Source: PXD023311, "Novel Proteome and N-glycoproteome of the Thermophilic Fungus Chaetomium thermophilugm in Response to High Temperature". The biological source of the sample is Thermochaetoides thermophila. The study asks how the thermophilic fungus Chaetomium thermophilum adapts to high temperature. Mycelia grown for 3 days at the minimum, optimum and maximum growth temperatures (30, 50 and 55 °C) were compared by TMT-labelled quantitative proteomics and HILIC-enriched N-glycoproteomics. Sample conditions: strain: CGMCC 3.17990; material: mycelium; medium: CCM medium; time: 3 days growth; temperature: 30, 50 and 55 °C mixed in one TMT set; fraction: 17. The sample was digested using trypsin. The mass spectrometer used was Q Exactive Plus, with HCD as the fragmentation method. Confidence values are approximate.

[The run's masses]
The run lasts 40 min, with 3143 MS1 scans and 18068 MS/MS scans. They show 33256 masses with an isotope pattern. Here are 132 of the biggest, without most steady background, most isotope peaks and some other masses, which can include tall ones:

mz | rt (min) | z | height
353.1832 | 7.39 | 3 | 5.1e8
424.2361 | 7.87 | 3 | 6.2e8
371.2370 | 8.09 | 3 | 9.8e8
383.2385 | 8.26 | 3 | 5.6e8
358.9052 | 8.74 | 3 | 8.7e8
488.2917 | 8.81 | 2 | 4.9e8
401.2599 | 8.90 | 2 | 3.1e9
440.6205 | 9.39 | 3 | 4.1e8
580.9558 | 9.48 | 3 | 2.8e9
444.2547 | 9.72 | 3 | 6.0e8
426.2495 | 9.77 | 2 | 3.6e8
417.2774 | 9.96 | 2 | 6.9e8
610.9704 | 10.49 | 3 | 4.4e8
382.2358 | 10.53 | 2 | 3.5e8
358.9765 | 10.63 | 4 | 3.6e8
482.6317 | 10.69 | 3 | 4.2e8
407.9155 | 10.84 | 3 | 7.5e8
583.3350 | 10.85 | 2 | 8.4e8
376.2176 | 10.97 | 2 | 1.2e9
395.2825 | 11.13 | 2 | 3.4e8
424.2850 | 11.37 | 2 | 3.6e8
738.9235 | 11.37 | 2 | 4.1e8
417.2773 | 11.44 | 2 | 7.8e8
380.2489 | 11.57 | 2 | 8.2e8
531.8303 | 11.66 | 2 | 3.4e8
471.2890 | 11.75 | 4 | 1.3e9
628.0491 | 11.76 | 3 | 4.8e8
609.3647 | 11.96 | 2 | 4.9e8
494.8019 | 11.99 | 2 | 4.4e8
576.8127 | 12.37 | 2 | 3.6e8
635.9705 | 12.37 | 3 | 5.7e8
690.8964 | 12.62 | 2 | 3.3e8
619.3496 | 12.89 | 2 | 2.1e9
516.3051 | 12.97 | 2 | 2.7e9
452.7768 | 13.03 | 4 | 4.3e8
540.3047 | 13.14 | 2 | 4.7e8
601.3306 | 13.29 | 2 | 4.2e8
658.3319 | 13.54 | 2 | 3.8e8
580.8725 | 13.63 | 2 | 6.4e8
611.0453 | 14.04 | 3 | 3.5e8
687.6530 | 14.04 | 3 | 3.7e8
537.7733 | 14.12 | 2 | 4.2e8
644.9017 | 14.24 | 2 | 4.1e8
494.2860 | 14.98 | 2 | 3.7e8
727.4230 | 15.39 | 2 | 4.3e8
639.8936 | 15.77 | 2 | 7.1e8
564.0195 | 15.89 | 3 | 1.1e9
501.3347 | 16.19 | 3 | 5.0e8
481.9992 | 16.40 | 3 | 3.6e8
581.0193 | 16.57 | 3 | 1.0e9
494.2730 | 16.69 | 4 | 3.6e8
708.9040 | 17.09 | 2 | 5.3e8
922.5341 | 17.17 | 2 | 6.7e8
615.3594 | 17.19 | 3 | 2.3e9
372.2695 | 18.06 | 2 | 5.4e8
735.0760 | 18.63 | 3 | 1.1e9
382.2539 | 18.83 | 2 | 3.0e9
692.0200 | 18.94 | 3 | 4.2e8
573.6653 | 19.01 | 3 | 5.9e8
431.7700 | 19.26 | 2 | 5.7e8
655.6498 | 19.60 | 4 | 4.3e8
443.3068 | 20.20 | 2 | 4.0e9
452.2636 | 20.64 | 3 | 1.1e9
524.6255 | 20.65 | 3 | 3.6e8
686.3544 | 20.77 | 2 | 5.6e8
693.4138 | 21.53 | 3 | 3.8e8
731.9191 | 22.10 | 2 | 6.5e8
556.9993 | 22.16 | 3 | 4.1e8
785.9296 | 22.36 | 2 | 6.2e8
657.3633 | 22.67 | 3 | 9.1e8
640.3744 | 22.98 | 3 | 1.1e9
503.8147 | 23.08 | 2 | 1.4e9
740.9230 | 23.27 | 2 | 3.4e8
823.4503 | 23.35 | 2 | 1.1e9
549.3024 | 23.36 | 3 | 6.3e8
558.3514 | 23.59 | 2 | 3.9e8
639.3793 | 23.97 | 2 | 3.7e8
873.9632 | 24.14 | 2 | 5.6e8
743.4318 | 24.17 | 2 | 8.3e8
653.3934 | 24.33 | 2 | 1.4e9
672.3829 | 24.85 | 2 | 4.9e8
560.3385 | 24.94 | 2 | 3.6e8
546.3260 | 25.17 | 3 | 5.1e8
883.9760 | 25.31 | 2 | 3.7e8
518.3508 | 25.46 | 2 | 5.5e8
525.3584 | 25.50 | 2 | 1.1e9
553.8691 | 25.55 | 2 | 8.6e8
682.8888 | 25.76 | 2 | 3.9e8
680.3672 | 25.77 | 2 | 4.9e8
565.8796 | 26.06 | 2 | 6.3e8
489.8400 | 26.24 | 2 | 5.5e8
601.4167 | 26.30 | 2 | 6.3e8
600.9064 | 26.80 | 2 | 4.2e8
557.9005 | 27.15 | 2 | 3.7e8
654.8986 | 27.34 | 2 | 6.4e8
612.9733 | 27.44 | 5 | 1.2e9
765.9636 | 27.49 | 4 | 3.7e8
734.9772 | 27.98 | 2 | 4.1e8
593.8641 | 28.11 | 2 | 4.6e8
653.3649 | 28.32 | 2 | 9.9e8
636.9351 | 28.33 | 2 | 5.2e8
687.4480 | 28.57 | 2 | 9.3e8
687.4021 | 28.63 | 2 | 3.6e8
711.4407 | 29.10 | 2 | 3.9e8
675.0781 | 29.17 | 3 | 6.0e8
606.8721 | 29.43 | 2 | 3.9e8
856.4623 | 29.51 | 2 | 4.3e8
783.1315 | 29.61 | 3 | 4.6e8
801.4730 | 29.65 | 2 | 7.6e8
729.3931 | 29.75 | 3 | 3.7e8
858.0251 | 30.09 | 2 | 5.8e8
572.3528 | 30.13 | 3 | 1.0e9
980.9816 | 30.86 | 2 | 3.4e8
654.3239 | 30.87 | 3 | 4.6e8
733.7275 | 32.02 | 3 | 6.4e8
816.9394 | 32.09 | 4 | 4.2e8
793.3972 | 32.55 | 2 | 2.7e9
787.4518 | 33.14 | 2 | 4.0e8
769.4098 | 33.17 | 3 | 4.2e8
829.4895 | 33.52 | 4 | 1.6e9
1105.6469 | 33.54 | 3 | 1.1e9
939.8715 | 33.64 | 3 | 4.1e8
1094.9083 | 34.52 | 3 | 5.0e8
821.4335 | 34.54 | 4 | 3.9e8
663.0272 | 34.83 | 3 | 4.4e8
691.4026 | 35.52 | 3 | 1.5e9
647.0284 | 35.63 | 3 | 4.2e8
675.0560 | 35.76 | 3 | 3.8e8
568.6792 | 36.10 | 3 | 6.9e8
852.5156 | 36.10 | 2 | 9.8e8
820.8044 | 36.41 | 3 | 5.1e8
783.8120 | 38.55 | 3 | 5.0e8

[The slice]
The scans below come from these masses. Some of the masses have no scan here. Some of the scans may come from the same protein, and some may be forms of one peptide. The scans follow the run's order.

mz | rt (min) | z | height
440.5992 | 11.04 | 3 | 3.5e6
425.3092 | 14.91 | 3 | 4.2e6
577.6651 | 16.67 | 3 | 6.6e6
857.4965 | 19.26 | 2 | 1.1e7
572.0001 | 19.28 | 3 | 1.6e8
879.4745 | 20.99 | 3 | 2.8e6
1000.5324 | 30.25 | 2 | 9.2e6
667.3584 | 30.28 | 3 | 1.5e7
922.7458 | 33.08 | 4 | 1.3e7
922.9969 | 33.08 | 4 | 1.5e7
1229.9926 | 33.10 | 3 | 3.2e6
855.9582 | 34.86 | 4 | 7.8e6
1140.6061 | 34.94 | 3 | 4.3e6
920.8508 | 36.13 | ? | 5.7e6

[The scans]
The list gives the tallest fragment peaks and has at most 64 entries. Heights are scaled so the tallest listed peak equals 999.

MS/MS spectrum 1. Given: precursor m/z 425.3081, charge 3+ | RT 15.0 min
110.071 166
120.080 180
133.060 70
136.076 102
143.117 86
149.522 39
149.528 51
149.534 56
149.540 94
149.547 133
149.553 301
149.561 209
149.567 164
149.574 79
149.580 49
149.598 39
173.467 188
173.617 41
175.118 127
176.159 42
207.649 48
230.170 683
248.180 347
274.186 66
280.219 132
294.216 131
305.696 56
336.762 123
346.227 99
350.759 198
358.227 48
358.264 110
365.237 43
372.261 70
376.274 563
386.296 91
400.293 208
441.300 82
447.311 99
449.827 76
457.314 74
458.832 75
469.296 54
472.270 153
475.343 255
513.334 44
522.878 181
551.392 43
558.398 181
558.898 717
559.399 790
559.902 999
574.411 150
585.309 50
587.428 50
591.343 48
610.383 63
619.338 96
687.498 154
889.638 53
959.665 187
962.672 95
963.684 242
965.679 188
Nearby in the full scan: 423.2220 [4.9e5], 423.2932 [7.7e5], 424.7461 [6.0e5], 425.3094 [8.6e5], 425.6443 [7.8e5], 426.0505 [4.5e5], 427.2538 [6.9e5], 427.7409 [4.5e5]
Possible peptides: no reliable match

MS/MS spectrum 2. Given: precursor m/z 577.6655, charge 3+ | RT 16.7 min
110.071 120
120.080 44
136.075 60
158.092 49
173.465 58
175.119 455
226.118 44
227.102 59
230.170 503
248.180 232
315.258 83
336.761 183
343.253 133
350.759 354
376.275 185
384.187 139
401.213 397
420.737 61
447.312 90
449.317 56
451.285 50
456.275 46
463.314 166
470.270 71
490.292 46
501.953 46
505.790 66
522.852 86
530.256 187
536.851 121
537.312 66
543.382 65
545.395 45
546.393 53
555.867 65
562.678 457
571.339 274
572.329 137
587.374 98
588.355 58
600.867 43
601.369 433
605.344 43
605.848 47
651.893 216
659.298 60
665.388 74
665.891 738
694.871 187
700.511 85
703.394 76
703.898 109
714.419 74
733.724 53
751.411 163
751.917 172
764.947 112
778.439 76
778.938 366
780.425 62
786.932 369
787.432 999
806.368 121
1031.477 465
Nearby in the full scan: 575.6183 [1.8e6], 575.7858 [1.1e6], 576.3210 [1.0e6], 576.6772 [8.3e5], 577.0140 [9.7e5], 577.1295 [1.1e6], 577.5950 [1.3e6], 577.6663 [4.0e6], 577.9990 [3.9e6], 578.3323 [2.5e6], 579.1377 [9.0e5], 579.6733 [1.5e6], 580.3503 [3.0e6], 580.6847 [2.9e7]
Possible peptides:
1) [+229.1629]-LK[+229.1629]PQFEEPER, probability 99%
From: Uncharacterized protein (CTHT_0039320, G0S3Y5, Chaetomium thermophilum)
Peaks accounted for:
110.071 120 none
120.080 44 Imm-F
136.075 60 none
158.092 49 y(1)-NH3
173.465 58 none
175.119 455 y(1)
226.118 44 int PQ
227.102 59 int EP
230.170 503 intact tag
248.180 232 none
315.258 83 a(1)
336.761 183 none
343.253 133 b(1)
350.759 354 b(2)++
376.275 185 none
384.187 139 y(3)-NH3
401.213 397 y(3)
420.737 61 none
447.312 90 none
449.317 56 none
451.285 50 none
456.275 46 none
463.314 166 b(4)++
470.270 71 none
490.292 46 none
501.953 46 none
505.790 66 none
522.852 86 none
530.256 187 y(4)
536.851 121 b(5)++
537.312 66 none
543.382 65 none
545.395 45 none
546.393 53 none
555.867 65 none
562.678 457 none
571.339 274 none
572.329 137 none
587.374 98 none
588.355 58 none
600.867 43 none
601.369 433 b(6)++
605.344 43 none
605.848 47 none
651.893 216 none
659.298 60 y(5)
665.388 74 none
665.891 738 b(7)++
694.871 187 y(9)++
700.511 85 b(2)
703.394 76 none
703.898 109 none
714.419 74 b(8)++
733.724 53 none
751.411 163 none
751.917 172 none
764.947 112 none
778.439 76 none
778.938 366 b(9)++
780.425 62 none
786.932 369 none
787.432 999 none
806.368 121 y(6)
1031.477 465 y(8)

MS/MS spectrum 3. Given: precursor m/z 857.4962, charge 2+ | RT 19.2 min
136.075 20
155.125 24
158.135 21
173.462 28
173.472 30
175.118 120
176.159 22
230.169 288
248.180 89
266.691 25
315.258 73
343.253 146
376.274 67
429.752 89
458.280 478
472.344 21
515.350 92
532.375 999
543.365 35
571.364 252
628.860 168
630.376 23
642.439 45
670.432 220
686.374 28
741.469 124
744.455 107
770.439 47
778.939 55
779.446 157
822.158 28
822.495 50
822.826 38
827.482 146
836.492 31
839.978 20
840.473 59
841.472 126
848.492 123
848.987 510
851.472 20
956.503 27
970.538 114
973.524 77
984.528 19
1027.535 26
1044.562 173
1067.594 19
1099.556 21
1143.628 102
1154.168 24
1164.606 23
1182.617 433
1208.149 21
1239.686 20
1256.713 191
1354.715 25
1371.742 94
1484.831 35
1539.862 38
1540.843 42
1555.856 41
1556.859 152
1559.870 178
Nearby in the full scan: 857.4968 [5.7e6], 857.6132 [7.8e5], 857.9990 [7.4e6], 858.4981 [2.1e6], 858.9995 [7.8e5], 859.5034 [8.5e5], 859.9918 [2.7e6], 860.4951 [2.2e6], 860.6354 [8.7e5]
Possible peptides:
1) [+229.1629]-LDLVADNPDK[+229.1629]R, probability 99%
From: GTP-binding protein ypt5 (CTHT_0073810, G0SHY4, Chaetomium thermophilum)
Peaks accounted for:
136.075 20 none
155.125 24 none
158.135 21 none
173.462 28 none
173.472 30 none
175.118 120 y(1)
176.159 22 none
230.169 288 intact tag
248.180 89 none
266.691 25 none
315.258 73 a(1)
343.253 146 b(1)
376.274 67 none
429.752 89 y(5)++
458.280 478 b(2)
472.344 21 none
515.350 92 y(2)-NH3
532.375 999 y(2)
543.365 35 a(3)
571.364 252 b(3)
628.860 168 y(9)++
630.376 23 y(3)-NH3
642.439 45 a(4)
670.432 220 b(4)
686.374 28 y(10)++
741.469 124 b(5)
744.455 107 y(4)
770.439 47 b(10)++
778.939 55 none
779.446 157 none
822.158 28 none
822.495 50 none
822.826 38 none
827.482 146 none
836.492 31 none
839.978 20 none
840.473 59 none
841.472 126 y(5)-NH3
848.492 123 parent-H2O++
848.987 510 parent-NH3++
851.472 20 none
956.503 27 y(6)-NH3
970.538 114 b(7)
973.524 77 y(6)
984.528 19 none
1027.535 26 y(7)-NH3
1044.562 173 y(7)
1067.594 19 b(8)
1099.556 21 none
1143.628 102 y(8)
1154.168 24 none
1164.606 23 b(9)-H2O
1182.617 433 b(9)
1208.149 21 none
1239.686 20 y(9)-NH3
1256.713 191 y(9)
1354.715 25 y(10)-NH3
1371.742 94 y(10)
1484.831 35 none
1539.862 38 b(10)
1540.843 42 none
1555.856 41 none
1556.859 152 none
1559.870 178 none

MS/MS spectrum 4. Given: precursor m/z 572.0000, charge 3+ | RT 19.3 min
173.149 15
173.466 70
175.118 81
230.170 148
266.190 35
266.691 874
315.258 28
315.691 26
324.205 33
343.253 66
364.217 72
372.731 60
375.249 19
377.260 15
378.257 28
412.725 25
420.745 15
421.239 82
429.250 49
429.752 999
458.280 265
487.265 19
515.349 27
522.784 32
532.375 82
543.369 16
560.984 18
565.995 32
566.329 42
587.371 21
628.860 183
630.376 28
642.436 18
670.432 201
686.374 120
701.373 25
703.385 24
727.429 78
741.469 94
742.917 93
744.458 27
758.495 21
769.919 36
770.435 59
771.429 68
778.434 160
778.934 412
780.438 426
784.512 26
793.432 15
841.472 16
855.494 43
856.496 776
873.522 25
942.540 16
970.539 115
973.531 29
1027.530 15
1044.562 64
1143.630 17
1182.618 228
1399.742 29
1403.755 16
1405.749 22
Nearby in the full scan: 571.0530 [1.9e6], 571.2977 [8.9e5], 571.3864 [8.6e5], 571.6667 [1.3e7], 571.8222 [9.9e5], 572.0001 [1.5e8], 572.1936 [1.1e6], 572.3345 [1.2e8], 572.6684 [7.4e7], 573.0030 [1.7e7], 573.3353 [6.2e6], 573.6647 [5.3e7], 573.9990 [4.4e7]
Same neutral mass as scan 3, in a different charge state and at about the same time. Recurring here: scan 3's y(2), y(4), y(5)++, y(6), y(7), y(8), y(9)++ and y(10)++.
Possible peptides:
1) [+229.1629]-LDLVADNPDK[+229.1629]R, probability 99%
From: GTP-binding protein ypt5 (CTHT_0073810, G0SHY4, Chaetomium thermophilum)
Peaks accounted for:
173.149 15 none
173.466 70 none
175.118 81 y(1)
230.170 148 intact tag
266.190 35 none
266.691 874 y(2)++
315.258 28 a(1)
315.691 26 y(3)-NH3++
324.205 33 y(3)++
343.253 66 b(1)
364.217 72 y(4)-NH3++
372.731 60 y(4)++
375.249 19 none
377.260 15 none
378.257 28 none
412.725 25 none
420.745 15 y(5)-H2O++
421.239 82 y(5)-NH3++
429.250 49 none
429.752 999 y(5)++
458.280 265 b(2)
487.265 19 y(6)++
515.349 27 y(2)-NH3
522.784 32 y(7)++
532.375 82 y(2)
543.369 16 a(3)
560.984 18 none
565.995 32 parent-H2O+++
566.329 42 parent-NH3+++
587.371 21 none
628.860 183 y(9)++
630.376 28 y(3)-NH3
642.436 18 a(4)
670.432 201 b(4)
686.374 120 y(10)++
701.373 25 none
703.385 24 none
727.429 78 y(4)-NH3
741.469 94 b(5)
742.917 93 none
744.458 27 y(4)
758.495 21 none
769.919 36 none
770.435 59 b(10)++
771.429 68 none
778.434 160 none
778.934 412 none
780.438 426 none
784.512 26 none
793.432 15 none
841.472 16 y(5)-NH3
855.494 43 none
856.496 776 b(6)
873.522 25 none
942.540 16 a(7)
970.539 115 b(7)
973.531 29 y(6)
1027.530 15 y(7)-NH3
1044.562 64 y(7)
1143.630 17 y(8)
1182.618 228 b(9)
1399.742 29 none
1403.755 16 none
1405.749 22 none

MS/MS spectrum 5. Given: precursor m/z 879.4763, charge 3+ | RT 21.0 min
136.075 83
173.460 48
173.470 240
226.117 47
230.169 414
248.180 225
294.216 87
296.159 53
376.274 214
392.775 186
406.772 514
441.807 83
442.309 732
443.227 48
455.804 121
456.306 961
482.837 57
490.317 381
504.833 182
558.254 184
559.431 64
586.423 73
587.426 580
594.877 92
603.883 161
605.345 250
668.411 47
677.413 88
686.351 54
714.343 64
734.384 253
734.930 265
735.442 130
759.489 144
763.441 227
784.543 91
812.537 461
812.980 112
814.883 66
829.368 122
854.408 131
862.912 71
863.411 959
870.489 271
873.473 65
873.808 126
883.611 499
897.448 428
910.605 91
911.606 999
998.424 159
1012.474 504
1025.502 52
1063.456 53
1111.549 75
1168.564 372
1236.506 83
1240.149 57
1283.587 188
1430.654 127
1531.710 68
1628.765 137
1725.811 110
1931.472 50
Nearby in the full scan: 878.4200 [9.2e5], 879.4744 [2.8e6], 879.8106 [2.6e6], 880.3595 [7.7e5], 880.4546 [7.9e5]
Possible peptides:
1) [+229.1629]-K[+229.1629]PQVPPTFDGVDYEDNK[+229.1629], probability 99%
From: Uncharacterized protein (CTHT_0060200, G0SEZ1, Chaetomium thermophilum)
Peaks accounted for:
136.075 83 Imm-Y
173.460 48 none
173.470 240 none
226.117 47 int PQ
230.169 414 intact tag
248.180 225 none
294.216 87 b(1)++
296.159 53 int PPT
376.274 214 y(1)
392.775 186 none
406.772 514 b(3)++
441.807 83 none
442.309 732 none
443.227 48 int PPTF
455.804 121 none
456.306 961 b(4)++
482.837 57 none
490.317 381 y(2)
504.833 182 b(5)++
558.254 184 int PPTFD
559.431 64 a(1)
586.423 73 none
587.426 580 b(1)
594.877 92 b(7)-H2O++
603.883 161 b(7)++
605.345 250 y(3)
668.411 47 b(8)-H2O++
677.413 88 b(8)++
686.351 54 none
714.343 64 none
734.384 253 y(4)
734.930 265 b(9)++
735.442 130 none
759.489 144 none
763.441 227 b(10)++
784.543 91 a(3)
812.537 461 b(3)
812.980 112 b(11)++
814.883 66 y(12)++
829.368 122 none
854.408 131 y(13)-H2O++
862.912 71 none
863.411 959 y(13)++
870.489 271 b(12)++
873.473 65 parent-H2O+++
873.808 126 parent-H2O+++ isotope
883.611 499 a(4)
897.448 428 y(5)
910.605 91 none
911.606 999 b(4)
998.424 159 none
1012.474 504 y(6)
1025.502 52 y(16)++
1063.456 53 none
1111.549 75 y(7)
1168.564 372 y(8)
1236.506 83 none
1240.149 57 none
1283.587 188 y(9)
1430.654 127 y(10)
1531.710 68 y(11)
1628.765 137 y(12)
1725.811 110 y(13)
1931.472 50 none

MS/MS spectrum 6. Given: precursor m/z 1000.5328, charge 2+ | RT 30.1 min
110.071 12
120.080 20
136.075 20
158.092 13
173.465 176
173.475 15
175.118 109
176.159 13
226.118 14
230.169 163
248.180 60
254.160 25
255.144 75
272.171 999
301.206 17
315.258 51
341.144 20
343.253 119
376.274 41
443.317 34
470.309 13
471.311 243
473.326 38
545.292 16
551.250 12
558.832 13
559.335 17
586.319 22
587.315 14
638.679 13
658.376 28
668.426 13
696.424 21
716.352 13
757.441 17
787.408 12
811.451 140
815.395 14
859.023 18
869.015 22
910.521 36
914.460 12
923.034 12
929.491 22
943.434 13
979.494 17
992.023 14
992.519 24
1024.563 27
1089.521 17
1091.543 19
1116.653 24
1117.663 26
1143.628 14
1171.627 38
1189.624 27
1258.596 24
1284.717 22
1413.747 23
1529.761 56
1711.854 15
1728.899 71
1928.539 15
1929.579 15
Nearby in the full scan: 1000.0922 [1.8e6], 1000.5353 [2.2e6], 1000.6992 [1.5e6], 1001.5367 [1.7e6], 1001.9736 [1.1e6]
Possible peptides:
1) [+229.1629]-LQPQDVNFLEISDPR, probability 99%
From: Putative ubiquitin fusion degradation protein (CTHT_0006190, G0RYC4, Chaetomium thermophilum)
Peaks accounted for:
110.071 12 none
120.080 20 Imm-F
136.075 20 none
158.092 13 y(1)-NH3
173.465 176 none
173.475 15 none
175.118 109 y(1)
176.159 13 none
226.118 14 int QP
230.169 163 intact tag
248.180 60 none
254.160 25 y(2)-H2O
255.144 75 y(2)-NH3
272.171 999 y(2)
301.206 17 none
315.258 51 a(1)
341.144 20 int PQD
343.253 119 b(1)
376.274 41 none
443.317 34 a(2)
470.309 13 none
471.311 243 b(2)
473.326 38 none
545.292 16 none
551.250 12 none
558.832 13 none
559.335 17 none
586.319 22 none
587.315 14 y(5)
638.679 13 none
658.376 28 none
668.426 13 a(4)
696.424 21 b(4)
716.352 13 y(6)
757.441 17 none
787.408 12 none
811.451 140 b(5)
815.395 14 none
859.023 18 none
869.015 22 none
910.521 36 b(6)
914.460 12 none
923.034 12 none
929.491 22 none
943.434 13 none
979.494 17 none
992.023 14 parent-NH3++
992.519 24 parent-NH3++ isotope
1024.563 27 b(7)
1089.521 17 none
1091.543 19 none
1116.653 24 none
1117.663 26 none
1143.628 14 a(8)
1171.627 38 b(8)
1189.624 27 y(10)
1258.596 24 none
1284.717 22 b(9)
1413.747 23 b(10)
1529.761 56 y(13)
1711.854 15 b(13)-NH3
1728.899 71 b(13)
1928.539 15 none
1929.579 15 none

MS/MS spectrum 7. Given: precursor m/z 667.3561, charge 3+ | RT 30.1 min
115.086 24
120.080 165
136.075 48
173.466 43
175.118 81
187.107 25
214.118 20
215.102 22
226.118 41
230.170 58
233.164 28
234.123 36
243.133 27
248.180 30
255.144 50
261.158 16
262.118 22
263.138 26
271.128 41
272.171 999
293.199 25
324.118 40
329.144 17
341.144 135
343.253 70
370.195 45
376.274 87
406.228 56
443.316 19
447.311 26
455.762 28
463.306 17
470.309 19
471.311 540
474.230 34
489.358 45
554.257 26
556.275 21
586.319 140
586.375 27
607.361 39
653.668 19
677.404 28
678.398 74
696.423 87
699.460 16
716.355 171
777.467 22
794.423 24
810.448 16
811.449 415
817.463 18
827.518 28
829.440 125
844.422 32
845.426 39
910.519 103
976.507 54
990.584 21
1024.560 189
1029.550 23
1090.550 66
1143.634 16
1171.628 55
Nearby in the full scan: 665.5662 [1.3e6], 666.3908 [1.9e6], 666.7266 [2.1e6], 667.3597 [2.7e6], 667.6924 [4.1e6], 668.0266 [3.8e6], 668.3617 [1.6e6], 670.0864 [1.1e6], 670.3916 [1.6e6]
The same neutral mass as scan 6, in a different charge state and at about the same time. Shared peaks include scan 6's b(4), b(5), b(6), b(7), b(8), y(1), y(2) and y(6).
Possible peptides:
1) [+229.1629]-LQPQDVNFLEISDPR, probability 99%
From: Putative ubiquitin fusion degradation protein (CTHT_0006190, G0RYC4, Chaetomium thermophilum)
Peaks accounted for:
115.086 24 none
120.080 165 Imm-F
136.075 48 none
173.466 43 none
175.118 81 y(1)
187.107 25 int DV-CO
214.118 20 int VN
215.102 22 int DV
226.118 41 int QP
230.170 58 intact tag
233.164 28 int FL-CO
234.123 36 int NF-CO
243.133 27 int LE
248.180 30 none
255.144 50 y(2)-NH3
261.158 16 int FL
262.118 22 int NF
263.138 26 none
271.128 41 none
272.171 999 y(2)
293.199 25 none
324.118 40 none
329.144 17 int DVN
341.144 135 int PQD
343.253 70 b(1)
370.195 45 none
376.274 87 none
406.228 56 none
443.316 19 a(2)
447.311 26 none
455.762 28 none
463.306 17 none
470.309 19 none
471.311 540 b(2)
474.230 34 y(4)
489.358 45 none
554.257 26 int PQDVN
556.275 21 none
586.319 140 none
586.375 27 none
607.361 39 none
653.668 19 none
677.404 28 none
678.398 74 none
696.423 87 b(4)
699.460 16 none
716.355 171 y(6)
777.467 22 none
794.423 24 b(5)-NH3
810.448 16 none
811.449 415 b(5)
817.463 18 none
827.518 28 none
829.440 125 y(7)
844.422 32 none
845.426 39 none
910.519 103 b(6)
976.507 54 y(8)
990.584 21 none
1024.560 189 b(7)
1029.550 23 none
1090.550 66 y(9)
1143.634 16 a(8)
1171.628 55 b(8)

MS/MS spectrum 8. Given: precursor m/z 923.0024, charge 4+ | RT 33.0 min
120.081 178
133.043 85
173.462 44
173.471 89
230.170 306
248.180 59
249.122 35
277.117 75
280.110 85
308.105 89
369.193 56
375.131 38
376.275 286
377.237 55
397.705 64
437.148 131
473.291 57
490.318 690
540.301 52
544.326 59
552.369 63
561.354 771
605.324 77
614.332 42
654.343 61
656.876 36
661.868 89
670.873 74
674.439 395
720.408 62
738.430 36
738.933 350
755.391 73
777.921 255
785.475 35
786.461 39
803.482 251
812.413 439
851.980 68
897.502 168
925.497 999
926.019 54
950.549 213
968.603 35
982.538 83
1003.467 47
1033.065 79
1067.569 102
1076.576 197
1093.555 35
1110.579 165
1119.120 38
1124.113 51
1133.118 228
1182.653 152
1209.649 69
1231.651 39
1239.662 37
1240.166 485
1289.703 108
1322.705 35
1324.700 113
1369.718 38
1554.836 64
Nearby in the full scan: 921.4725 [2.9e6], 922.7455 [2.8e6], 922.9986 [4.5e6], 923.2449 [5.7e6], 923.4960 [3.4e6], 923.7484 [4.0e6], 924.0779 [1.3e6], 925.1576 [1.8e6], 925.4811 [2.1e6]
Possible peptides:
1) [+229.1629]-FYNTGLPPK[+229.1629]PEFNTSLVDVC[+57.0215]FELANK[+229.1629] selected as M+1, probability 90%
From: Peptidase M1 leukotriene A4 hydrolase/aminopeptidase C-terminal domain-containing protein (CTHT_0062520, G0SE57, Chaetomium thermophilum)
Peaks accounted for:
120.081 178 Imm-F
133.043 85 Imm-C(cam)
173.462 44 none
173.471 89 none
230.170 306 intact tag
248.180 59 none
249.122 35 int EF-CO
277.117 75 int EF
280.110 85 int C[+57.0215]F-CO
308.105 89 int C[+57.0215]F
369.193 56 none
375.131 38 int DVC[+57.0215]
376.275 286 y(1)
377.237 55 b(1)
397.705 64 none
437.148 131 int C[+57.0215]FE
473.291 57 y(2)-NH3
490.318 690 y(2)
540.301 52 b(2)
544.326 59 y(3)-NH3
552.369 63 int PPK[+229.1629]
561.354 771 y(3)
605.324 77 y(8)++
614.332 42 none
654.343 61 b(3)
656.876 36 none
661.868 89 none
670.873 74 none
674.439 395 y(4)
720.408 62 none
738.430 36 none
738.933 350 b(9)++
755.391 73 b(4)
777.921 255 none
785.475 35 y(5)-H2O
786.461 39 y(5)-NH3
803.482 251 y(5)
812.413 439 b(5)
851.980 68 b(11)++
897.502 168 a(6)
925.497 999 b(6)
926.019 54 none
950.549 213 y(6)
968.603 35 none
982.538 83 b(13)++
1003.467 47 none
1033.065 79 b(14)++
1067.569 102 b(15)-H2O++
1076.576 197 b(15)++
1093.555 35 y(7)-NH3
1110.579 165 y(7)
1119.120 38 none
1124.113 51 b(16)-H2O++
1133.118 228 b(16)++
1182.653 152 b(17)++
1209.649 69 y(8)
1231.651 39 b(18)-NH3++
1239.662 37 none
1240.166 485 b(18)++
1289.703 108 b(19)++
1322.705 35 none
1324.700 113 none
1369.718 38 b(20)++
1554.836 64 none

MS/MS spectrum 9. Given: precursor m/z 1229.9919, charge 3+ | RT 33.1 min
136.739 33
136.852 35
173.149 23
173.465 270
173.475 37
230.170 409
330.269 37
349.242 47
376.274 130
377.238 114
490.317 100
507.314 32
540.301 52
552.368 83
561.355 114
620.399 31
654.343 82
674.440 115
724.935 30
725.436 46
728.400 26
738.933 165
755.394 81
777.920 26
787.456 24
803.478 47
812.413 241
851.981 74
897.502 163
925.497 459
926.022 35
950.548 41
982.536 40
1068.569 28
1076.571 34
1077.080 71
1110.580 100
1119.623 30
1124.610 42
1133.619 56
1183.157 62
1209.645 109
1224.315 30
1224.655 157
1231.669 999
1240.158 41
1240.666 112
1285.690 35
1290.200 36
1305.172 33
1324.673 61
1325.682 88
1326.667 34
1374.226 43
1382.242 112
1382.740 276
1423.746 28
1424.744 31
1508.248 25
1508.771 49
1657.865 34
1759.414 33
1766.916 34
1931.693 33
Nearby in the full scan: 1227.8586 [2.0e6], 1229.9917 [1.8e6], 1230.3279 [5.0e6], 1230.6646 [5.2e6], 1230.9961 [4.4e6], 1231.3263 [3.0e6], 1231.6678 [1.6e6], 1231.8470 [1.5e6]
Possible peptides:
1) [+229.1629]-FYNTGLPPK[+229.1629]PEFNTSLVDVC[+57.0215]FELANK[+229.1629], probability 99%
From: Peptidase M1 leukotriene A4 hydrolase/aminopeptidase C-terminal domain-containing protein (CTHT_0062520, G0SE57, Chaetomium thermophilum)
Peaks accounted for:
136.739 33 none
136.852 35 none
173.149 23 none
173.465 270 none
173.475 37 none
230.170 409 intact tag
330.269 37 none
349.242 47 a(1)
376.274 130 y(1)
377.238 114 b(1)
490.317 100 y(2)
507.314 32 none
540.301 52 b(2)
552.368 83 int PPK[+229.1629]
561.355 114 y(3)
620.399 31 none
654.343 82 b(3)
674.440 115 y(4)
724.935 30 none
725.436 46 none
728.400 26 none
738.933 165 b(9)++
755.394 81 b(4)
777.920 26 none
787.456 24 b(10)++
803.478 47 y(5)
812.413 241 b(5)
851.981 74 b(11)++
897.502 163 a(6)
925.497 459 b(6)
926.022 35 none
950.548 41 y(6)
982.536 40 b(13)++
1068.569 28 none
1076.571 34 b(15)++
1077.080 71 b(15)++ isotope
1110.580 100 y(7)
1119.623 30 none
1124.610 42 b(16)-NH3++
1133.619 56 none
1183.157 62 none
1209.645 109 y(8)
1224.315 30 parent-NH3+++
1224.655 157 none
1231.669 999 none
1240.158 41 b(18)++
1240.666 112 b(18)++ isotope
1285.690 35 none
1290.200 36 none
1305.172 33 none
1324.673 61 y(9)
1325.682 88 y(9) isotope
1326.667 34 none
1374.226 43 none
1382.242 112 y(20)++
1382.740 276 y(20)++ isotope
1423.746 28 y(10)
1424.744 31 y(10) isotope
1508.248 25 none
1508.771 49 none
1657.865 34 none
1759.414 33 none
1766.916 34 none
1931.693 33 none

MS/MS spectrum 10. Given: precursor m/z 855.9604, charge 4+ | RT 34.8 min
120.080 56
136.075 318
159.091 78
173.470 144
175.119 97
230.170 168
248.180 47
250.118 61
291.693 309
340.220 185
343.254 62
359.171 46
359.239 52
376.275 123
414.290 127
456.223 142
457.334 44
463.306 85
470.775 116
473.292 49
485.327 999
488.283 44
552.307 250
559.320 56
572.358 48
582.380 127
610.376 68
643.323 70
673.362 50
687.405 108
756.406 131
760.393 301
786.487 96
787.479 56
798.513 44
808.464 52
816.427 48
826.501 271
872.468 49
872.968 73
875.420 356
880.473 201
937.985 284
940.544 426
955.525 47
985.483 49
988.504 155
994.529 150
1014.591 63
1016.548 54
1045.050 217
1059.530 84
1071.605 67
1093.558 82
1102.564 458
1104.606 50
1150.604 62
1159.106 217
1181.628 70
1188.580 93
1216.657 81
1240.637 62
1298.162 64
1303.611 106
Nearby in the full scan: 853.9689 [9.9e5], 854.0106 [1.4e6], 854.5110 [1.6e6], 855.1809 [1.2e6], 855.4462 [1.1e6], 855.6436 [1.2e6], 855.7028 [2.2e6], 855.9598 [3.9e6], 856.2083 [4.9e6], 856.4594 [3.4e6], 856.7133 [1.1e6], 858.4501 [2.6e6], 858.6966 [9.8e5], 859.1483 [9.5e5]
Possible peptides:
1) [+229.1629]-LAAPPFNYLDTLDK[+229.1629]VDEAIDSNAELAR selected as M+1, probability 99%
From: carnosine N-methyltransferase (CTHT_0068100, G0SGZ4, Chaetomium thermophilum)
Peaks accounted for:
120.080 56 Imm-F
136.075 318 Imm-Y
159.091 78 none
173.470 144 none
175.119 97 y(1)
230.170 168 intact tag
248.180 47 none
250.118 61 none
291.693 309 none
340.220 185 none
343.254 62 b(1)
359.171 46 int PFN
359.239 52 y(3)
376.275 123 none
414.290 127 b(2)
456.223 142 int PPFN
457.334 44 a(3)
463.306 85 none
470.775 116 none
473.292 49 int DK[+229.1629]
485.327 999 b(3)
488.283 44 y(4)
552.307 250 none
559.320 56 y(5)
572.358 48 int DK[+229.1629]V
582.380 127 b(4)
610.376 68 none
643.323 70 none
673.362 50 y(6)
687.405 108 none
756.406 131 none
760.393 301 y(7)
786.487 96 none
787.479 56 none
798.513 44 none
808.464 52 none
816.427 48 none
826.501 271 b(6)
872.468 49 none
872.968 73 none
875.420 356 y(8)
880.473 201 y(14)++
937.985 284 y(15)++
940.544 426 b(7)
955.525 47 none
985.483 49 none
988.504 155 y(9)
994.529 150 y(16)++
1014.591 63 none
1016.548 54 none
1045.050 217 y(17)++
1059.530 84 none
1071.605 67 none
1093.558 82 y(18)-H2O++
1102.564 458 y(18)++
1104.606 50 none
1150.604 62 none
1159.106 217 y(19)++
1181.628 70 none
1188.580 93 y(11)
1216.657 81 b(18)++
1240.637 62 y(20)++
1298.162 64 none
1303.611 106 y(12)

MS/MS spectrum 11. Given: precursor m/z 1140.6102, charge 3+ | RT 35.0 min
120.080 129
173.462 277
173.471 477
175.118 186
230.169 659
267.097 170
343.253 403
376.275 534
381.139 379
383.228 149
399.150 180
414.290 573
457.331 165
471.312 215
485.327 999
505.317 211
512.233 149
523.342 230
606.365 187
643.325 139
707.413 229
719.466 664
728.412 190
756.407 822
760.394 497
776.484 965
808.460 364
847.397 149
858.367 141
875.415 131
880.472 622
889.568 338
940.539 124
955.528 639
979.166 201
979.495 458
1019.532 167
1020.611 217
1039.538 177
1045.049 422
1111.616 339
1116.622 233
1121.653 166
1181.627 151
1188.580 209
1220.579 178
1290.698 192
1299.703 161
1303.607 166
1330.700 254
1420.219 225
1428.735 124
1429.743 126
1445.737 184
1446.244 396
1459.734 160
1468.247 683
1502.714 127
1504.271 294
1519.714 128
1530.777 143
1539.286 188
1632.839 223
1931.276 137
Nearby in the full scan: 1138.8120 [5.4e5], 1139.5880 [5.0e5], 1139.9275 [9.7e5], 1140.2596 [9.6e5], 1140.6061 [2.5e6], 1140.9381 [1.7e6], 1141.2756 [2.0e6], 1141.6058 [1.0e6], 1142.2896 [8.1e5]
Possible peptides:
1) [+229.1629]-LAAPPFNYLDTLDK[+229.1629]VDEAIDSNAELAR, probability 90%
From: carnosine N-methyltransferase (CTHT_0068100, G0SGZ4, Chaetomium thermophilum)
Peaks accounted for:
120.080 129 Imm-F
173.462 277 none
173.471 477 none
175.118 186 y(1)
230.169 659 intact tag
267.097 170 none
343.253 403 b(1)
376.275 534 none
381.139 379 none
383.228 149 none
399.150 180 none
414.290 573 b(2)
457.331 165 a(3)
471.312 215 none
485.327 999 b(3)
505.317 211 none
512.233 149 none
523.342 230 none
606.365 187 none
643.325 139 none
707.413 229 none
719.466 664 none
728.412 190 none
756.407 822 none
760.394 497 y(7)
776.484 965 none
808.460 364 none
847.397 149 none
858.367 141 none
875.415 131 y(8)
880.472 622 y(14)++
889.568 338 none
940.539 124 b(7)
955.528 639 none
979.166 201 y(24)+++
979.495 458 y(24)+++ isotope
1019.532 167 none
1020.611 217 none
1039.538 177 none
1045.049 422 y(17)++
1111.616 339 none
1116.622 233 b(16)++
1121.653 166 none
1181.627 151 none
1188.580 209 y(11)
1220.579 178 none
1290.698 192 none
1299.703 161 none
1303.607 166 y(12)
1330.700 254 b(20)++
1420.219 225 none
1428.735 124 none
1429.743 126 none
1445.737 184 none
1446.244 396 none
1459.734 160 y(24)-NH3++
1468.247 683 y(24)++
1502.714 127 none
1504.271 294 none
1519.714 128 none
1530.777 143 y(26)-NH3++
1539.286 188 y(26)++
1632.839 223 none
1931.276 137 none
Probably mixed in: [+229.1629]-DPSNIPWSETGAEYIVESTGVFTTTEK[+229.1629], 3+, precursor 1139.57. Ions: y(1) = 376.275, y(2) = 505.317, y(3) = 606.365, b(4) = 643.325, y(4) = 707.413, b(5) = 756.407, y(5) = 808.460, y(6) = 955.528, b(7) = 1039.538, y(8) = 1111.616, y(10) = 1299.703, y(11) = 1428.735

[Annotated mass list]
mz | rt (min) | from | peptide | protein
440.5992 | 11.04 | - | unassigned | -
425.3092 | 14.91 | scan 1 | unassigned | -
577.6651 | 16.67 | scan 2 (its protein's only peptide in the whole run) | [+229.1629]-LK[+229.1629]PQFEEPER | Uncharacterized protein (G0S3Y5) (rests on one peptide)
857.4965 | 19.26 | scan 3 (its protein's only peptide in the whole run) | [+229.1629]-LDLVADNPDK[+229.1629]R | GTP-binding protein ypt5 (G0SHY4) (rests on one peptide)
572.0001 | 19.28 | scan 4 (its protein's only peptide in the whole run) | [+229.1629]-LDLVADNPDK[+229.1629]R | GTP-binding protein ypt5 (G0SHY4) (rests on one peptide)
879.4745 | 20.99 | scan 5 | [+229.1629]-K[+229.1629]PQVPPTFDGVDYEDNK[+229.1629] | Uncharacterized protein (G0SEZ1)
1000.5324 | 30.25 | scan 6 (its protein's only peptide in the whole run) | [+229.1629]-LQPQDVNFLEISDPR | Putative ubiquitin fusion degradation protein (G0RYC4) (rests on one peptide)
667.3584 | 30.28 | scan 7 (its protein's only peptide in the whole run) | [+229.1629]-LQPQDVNFLEISDPR | Putative ubiquitin fusion degradation protein (G0RYC4) (rests on one peptide)
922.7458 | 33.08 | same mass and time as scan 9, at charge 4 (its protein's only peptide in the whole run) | [+229.1629]-FYNTGLPPK[+229.1629]PEFNTSLVDVC[+57.0215]FELANK[+229.1629] | Peptidase M1 leukotriene A4 hydrolase/aminopeptidase C-terminal domain-containing protein (G0SE57) (rests on one peptide)
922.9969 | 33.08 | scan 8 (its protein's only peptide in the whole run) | [+229.1629]-FYNTGLPPK[+229.1629]PEFNTSLVDVC[+57.0215]FELANK[+229.1629] selected as M+1 | Peptidase M1 leukotriene A4 hydrolase/aminopeptidase C-terminal domain-containing protein (G0SE57) (rests on one peptide)
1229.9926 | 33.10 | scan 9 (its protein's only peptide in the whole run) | [+229.1629]-FYNTGLPPK[+229.1629]PEFNTSLVDVC[+57.0215]FELANK[+229.1629] | Peptidase M1 leukotriene A4 hydrolase/aminopeptidase C-terminal domain-containing protein (G0SE57) (rests on one peptide)
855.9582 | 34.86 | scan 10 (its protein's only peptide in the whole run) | [+229.1629]-LAAPPFNYLDTLDK[+229.1629]VDEAIDSNAELAR selected as M+1 | carnosine N-methyltransferase (G0SGZ4) (rests on one peptide)
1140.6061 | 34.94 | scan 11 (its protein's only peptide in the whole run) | [+229.1629]-LAAPPFNYLDTLDK[+229.1629]VDEAIDSNAELAR | carnosine N-methyltransferase (G0SGZ4) (rests on one peptide)
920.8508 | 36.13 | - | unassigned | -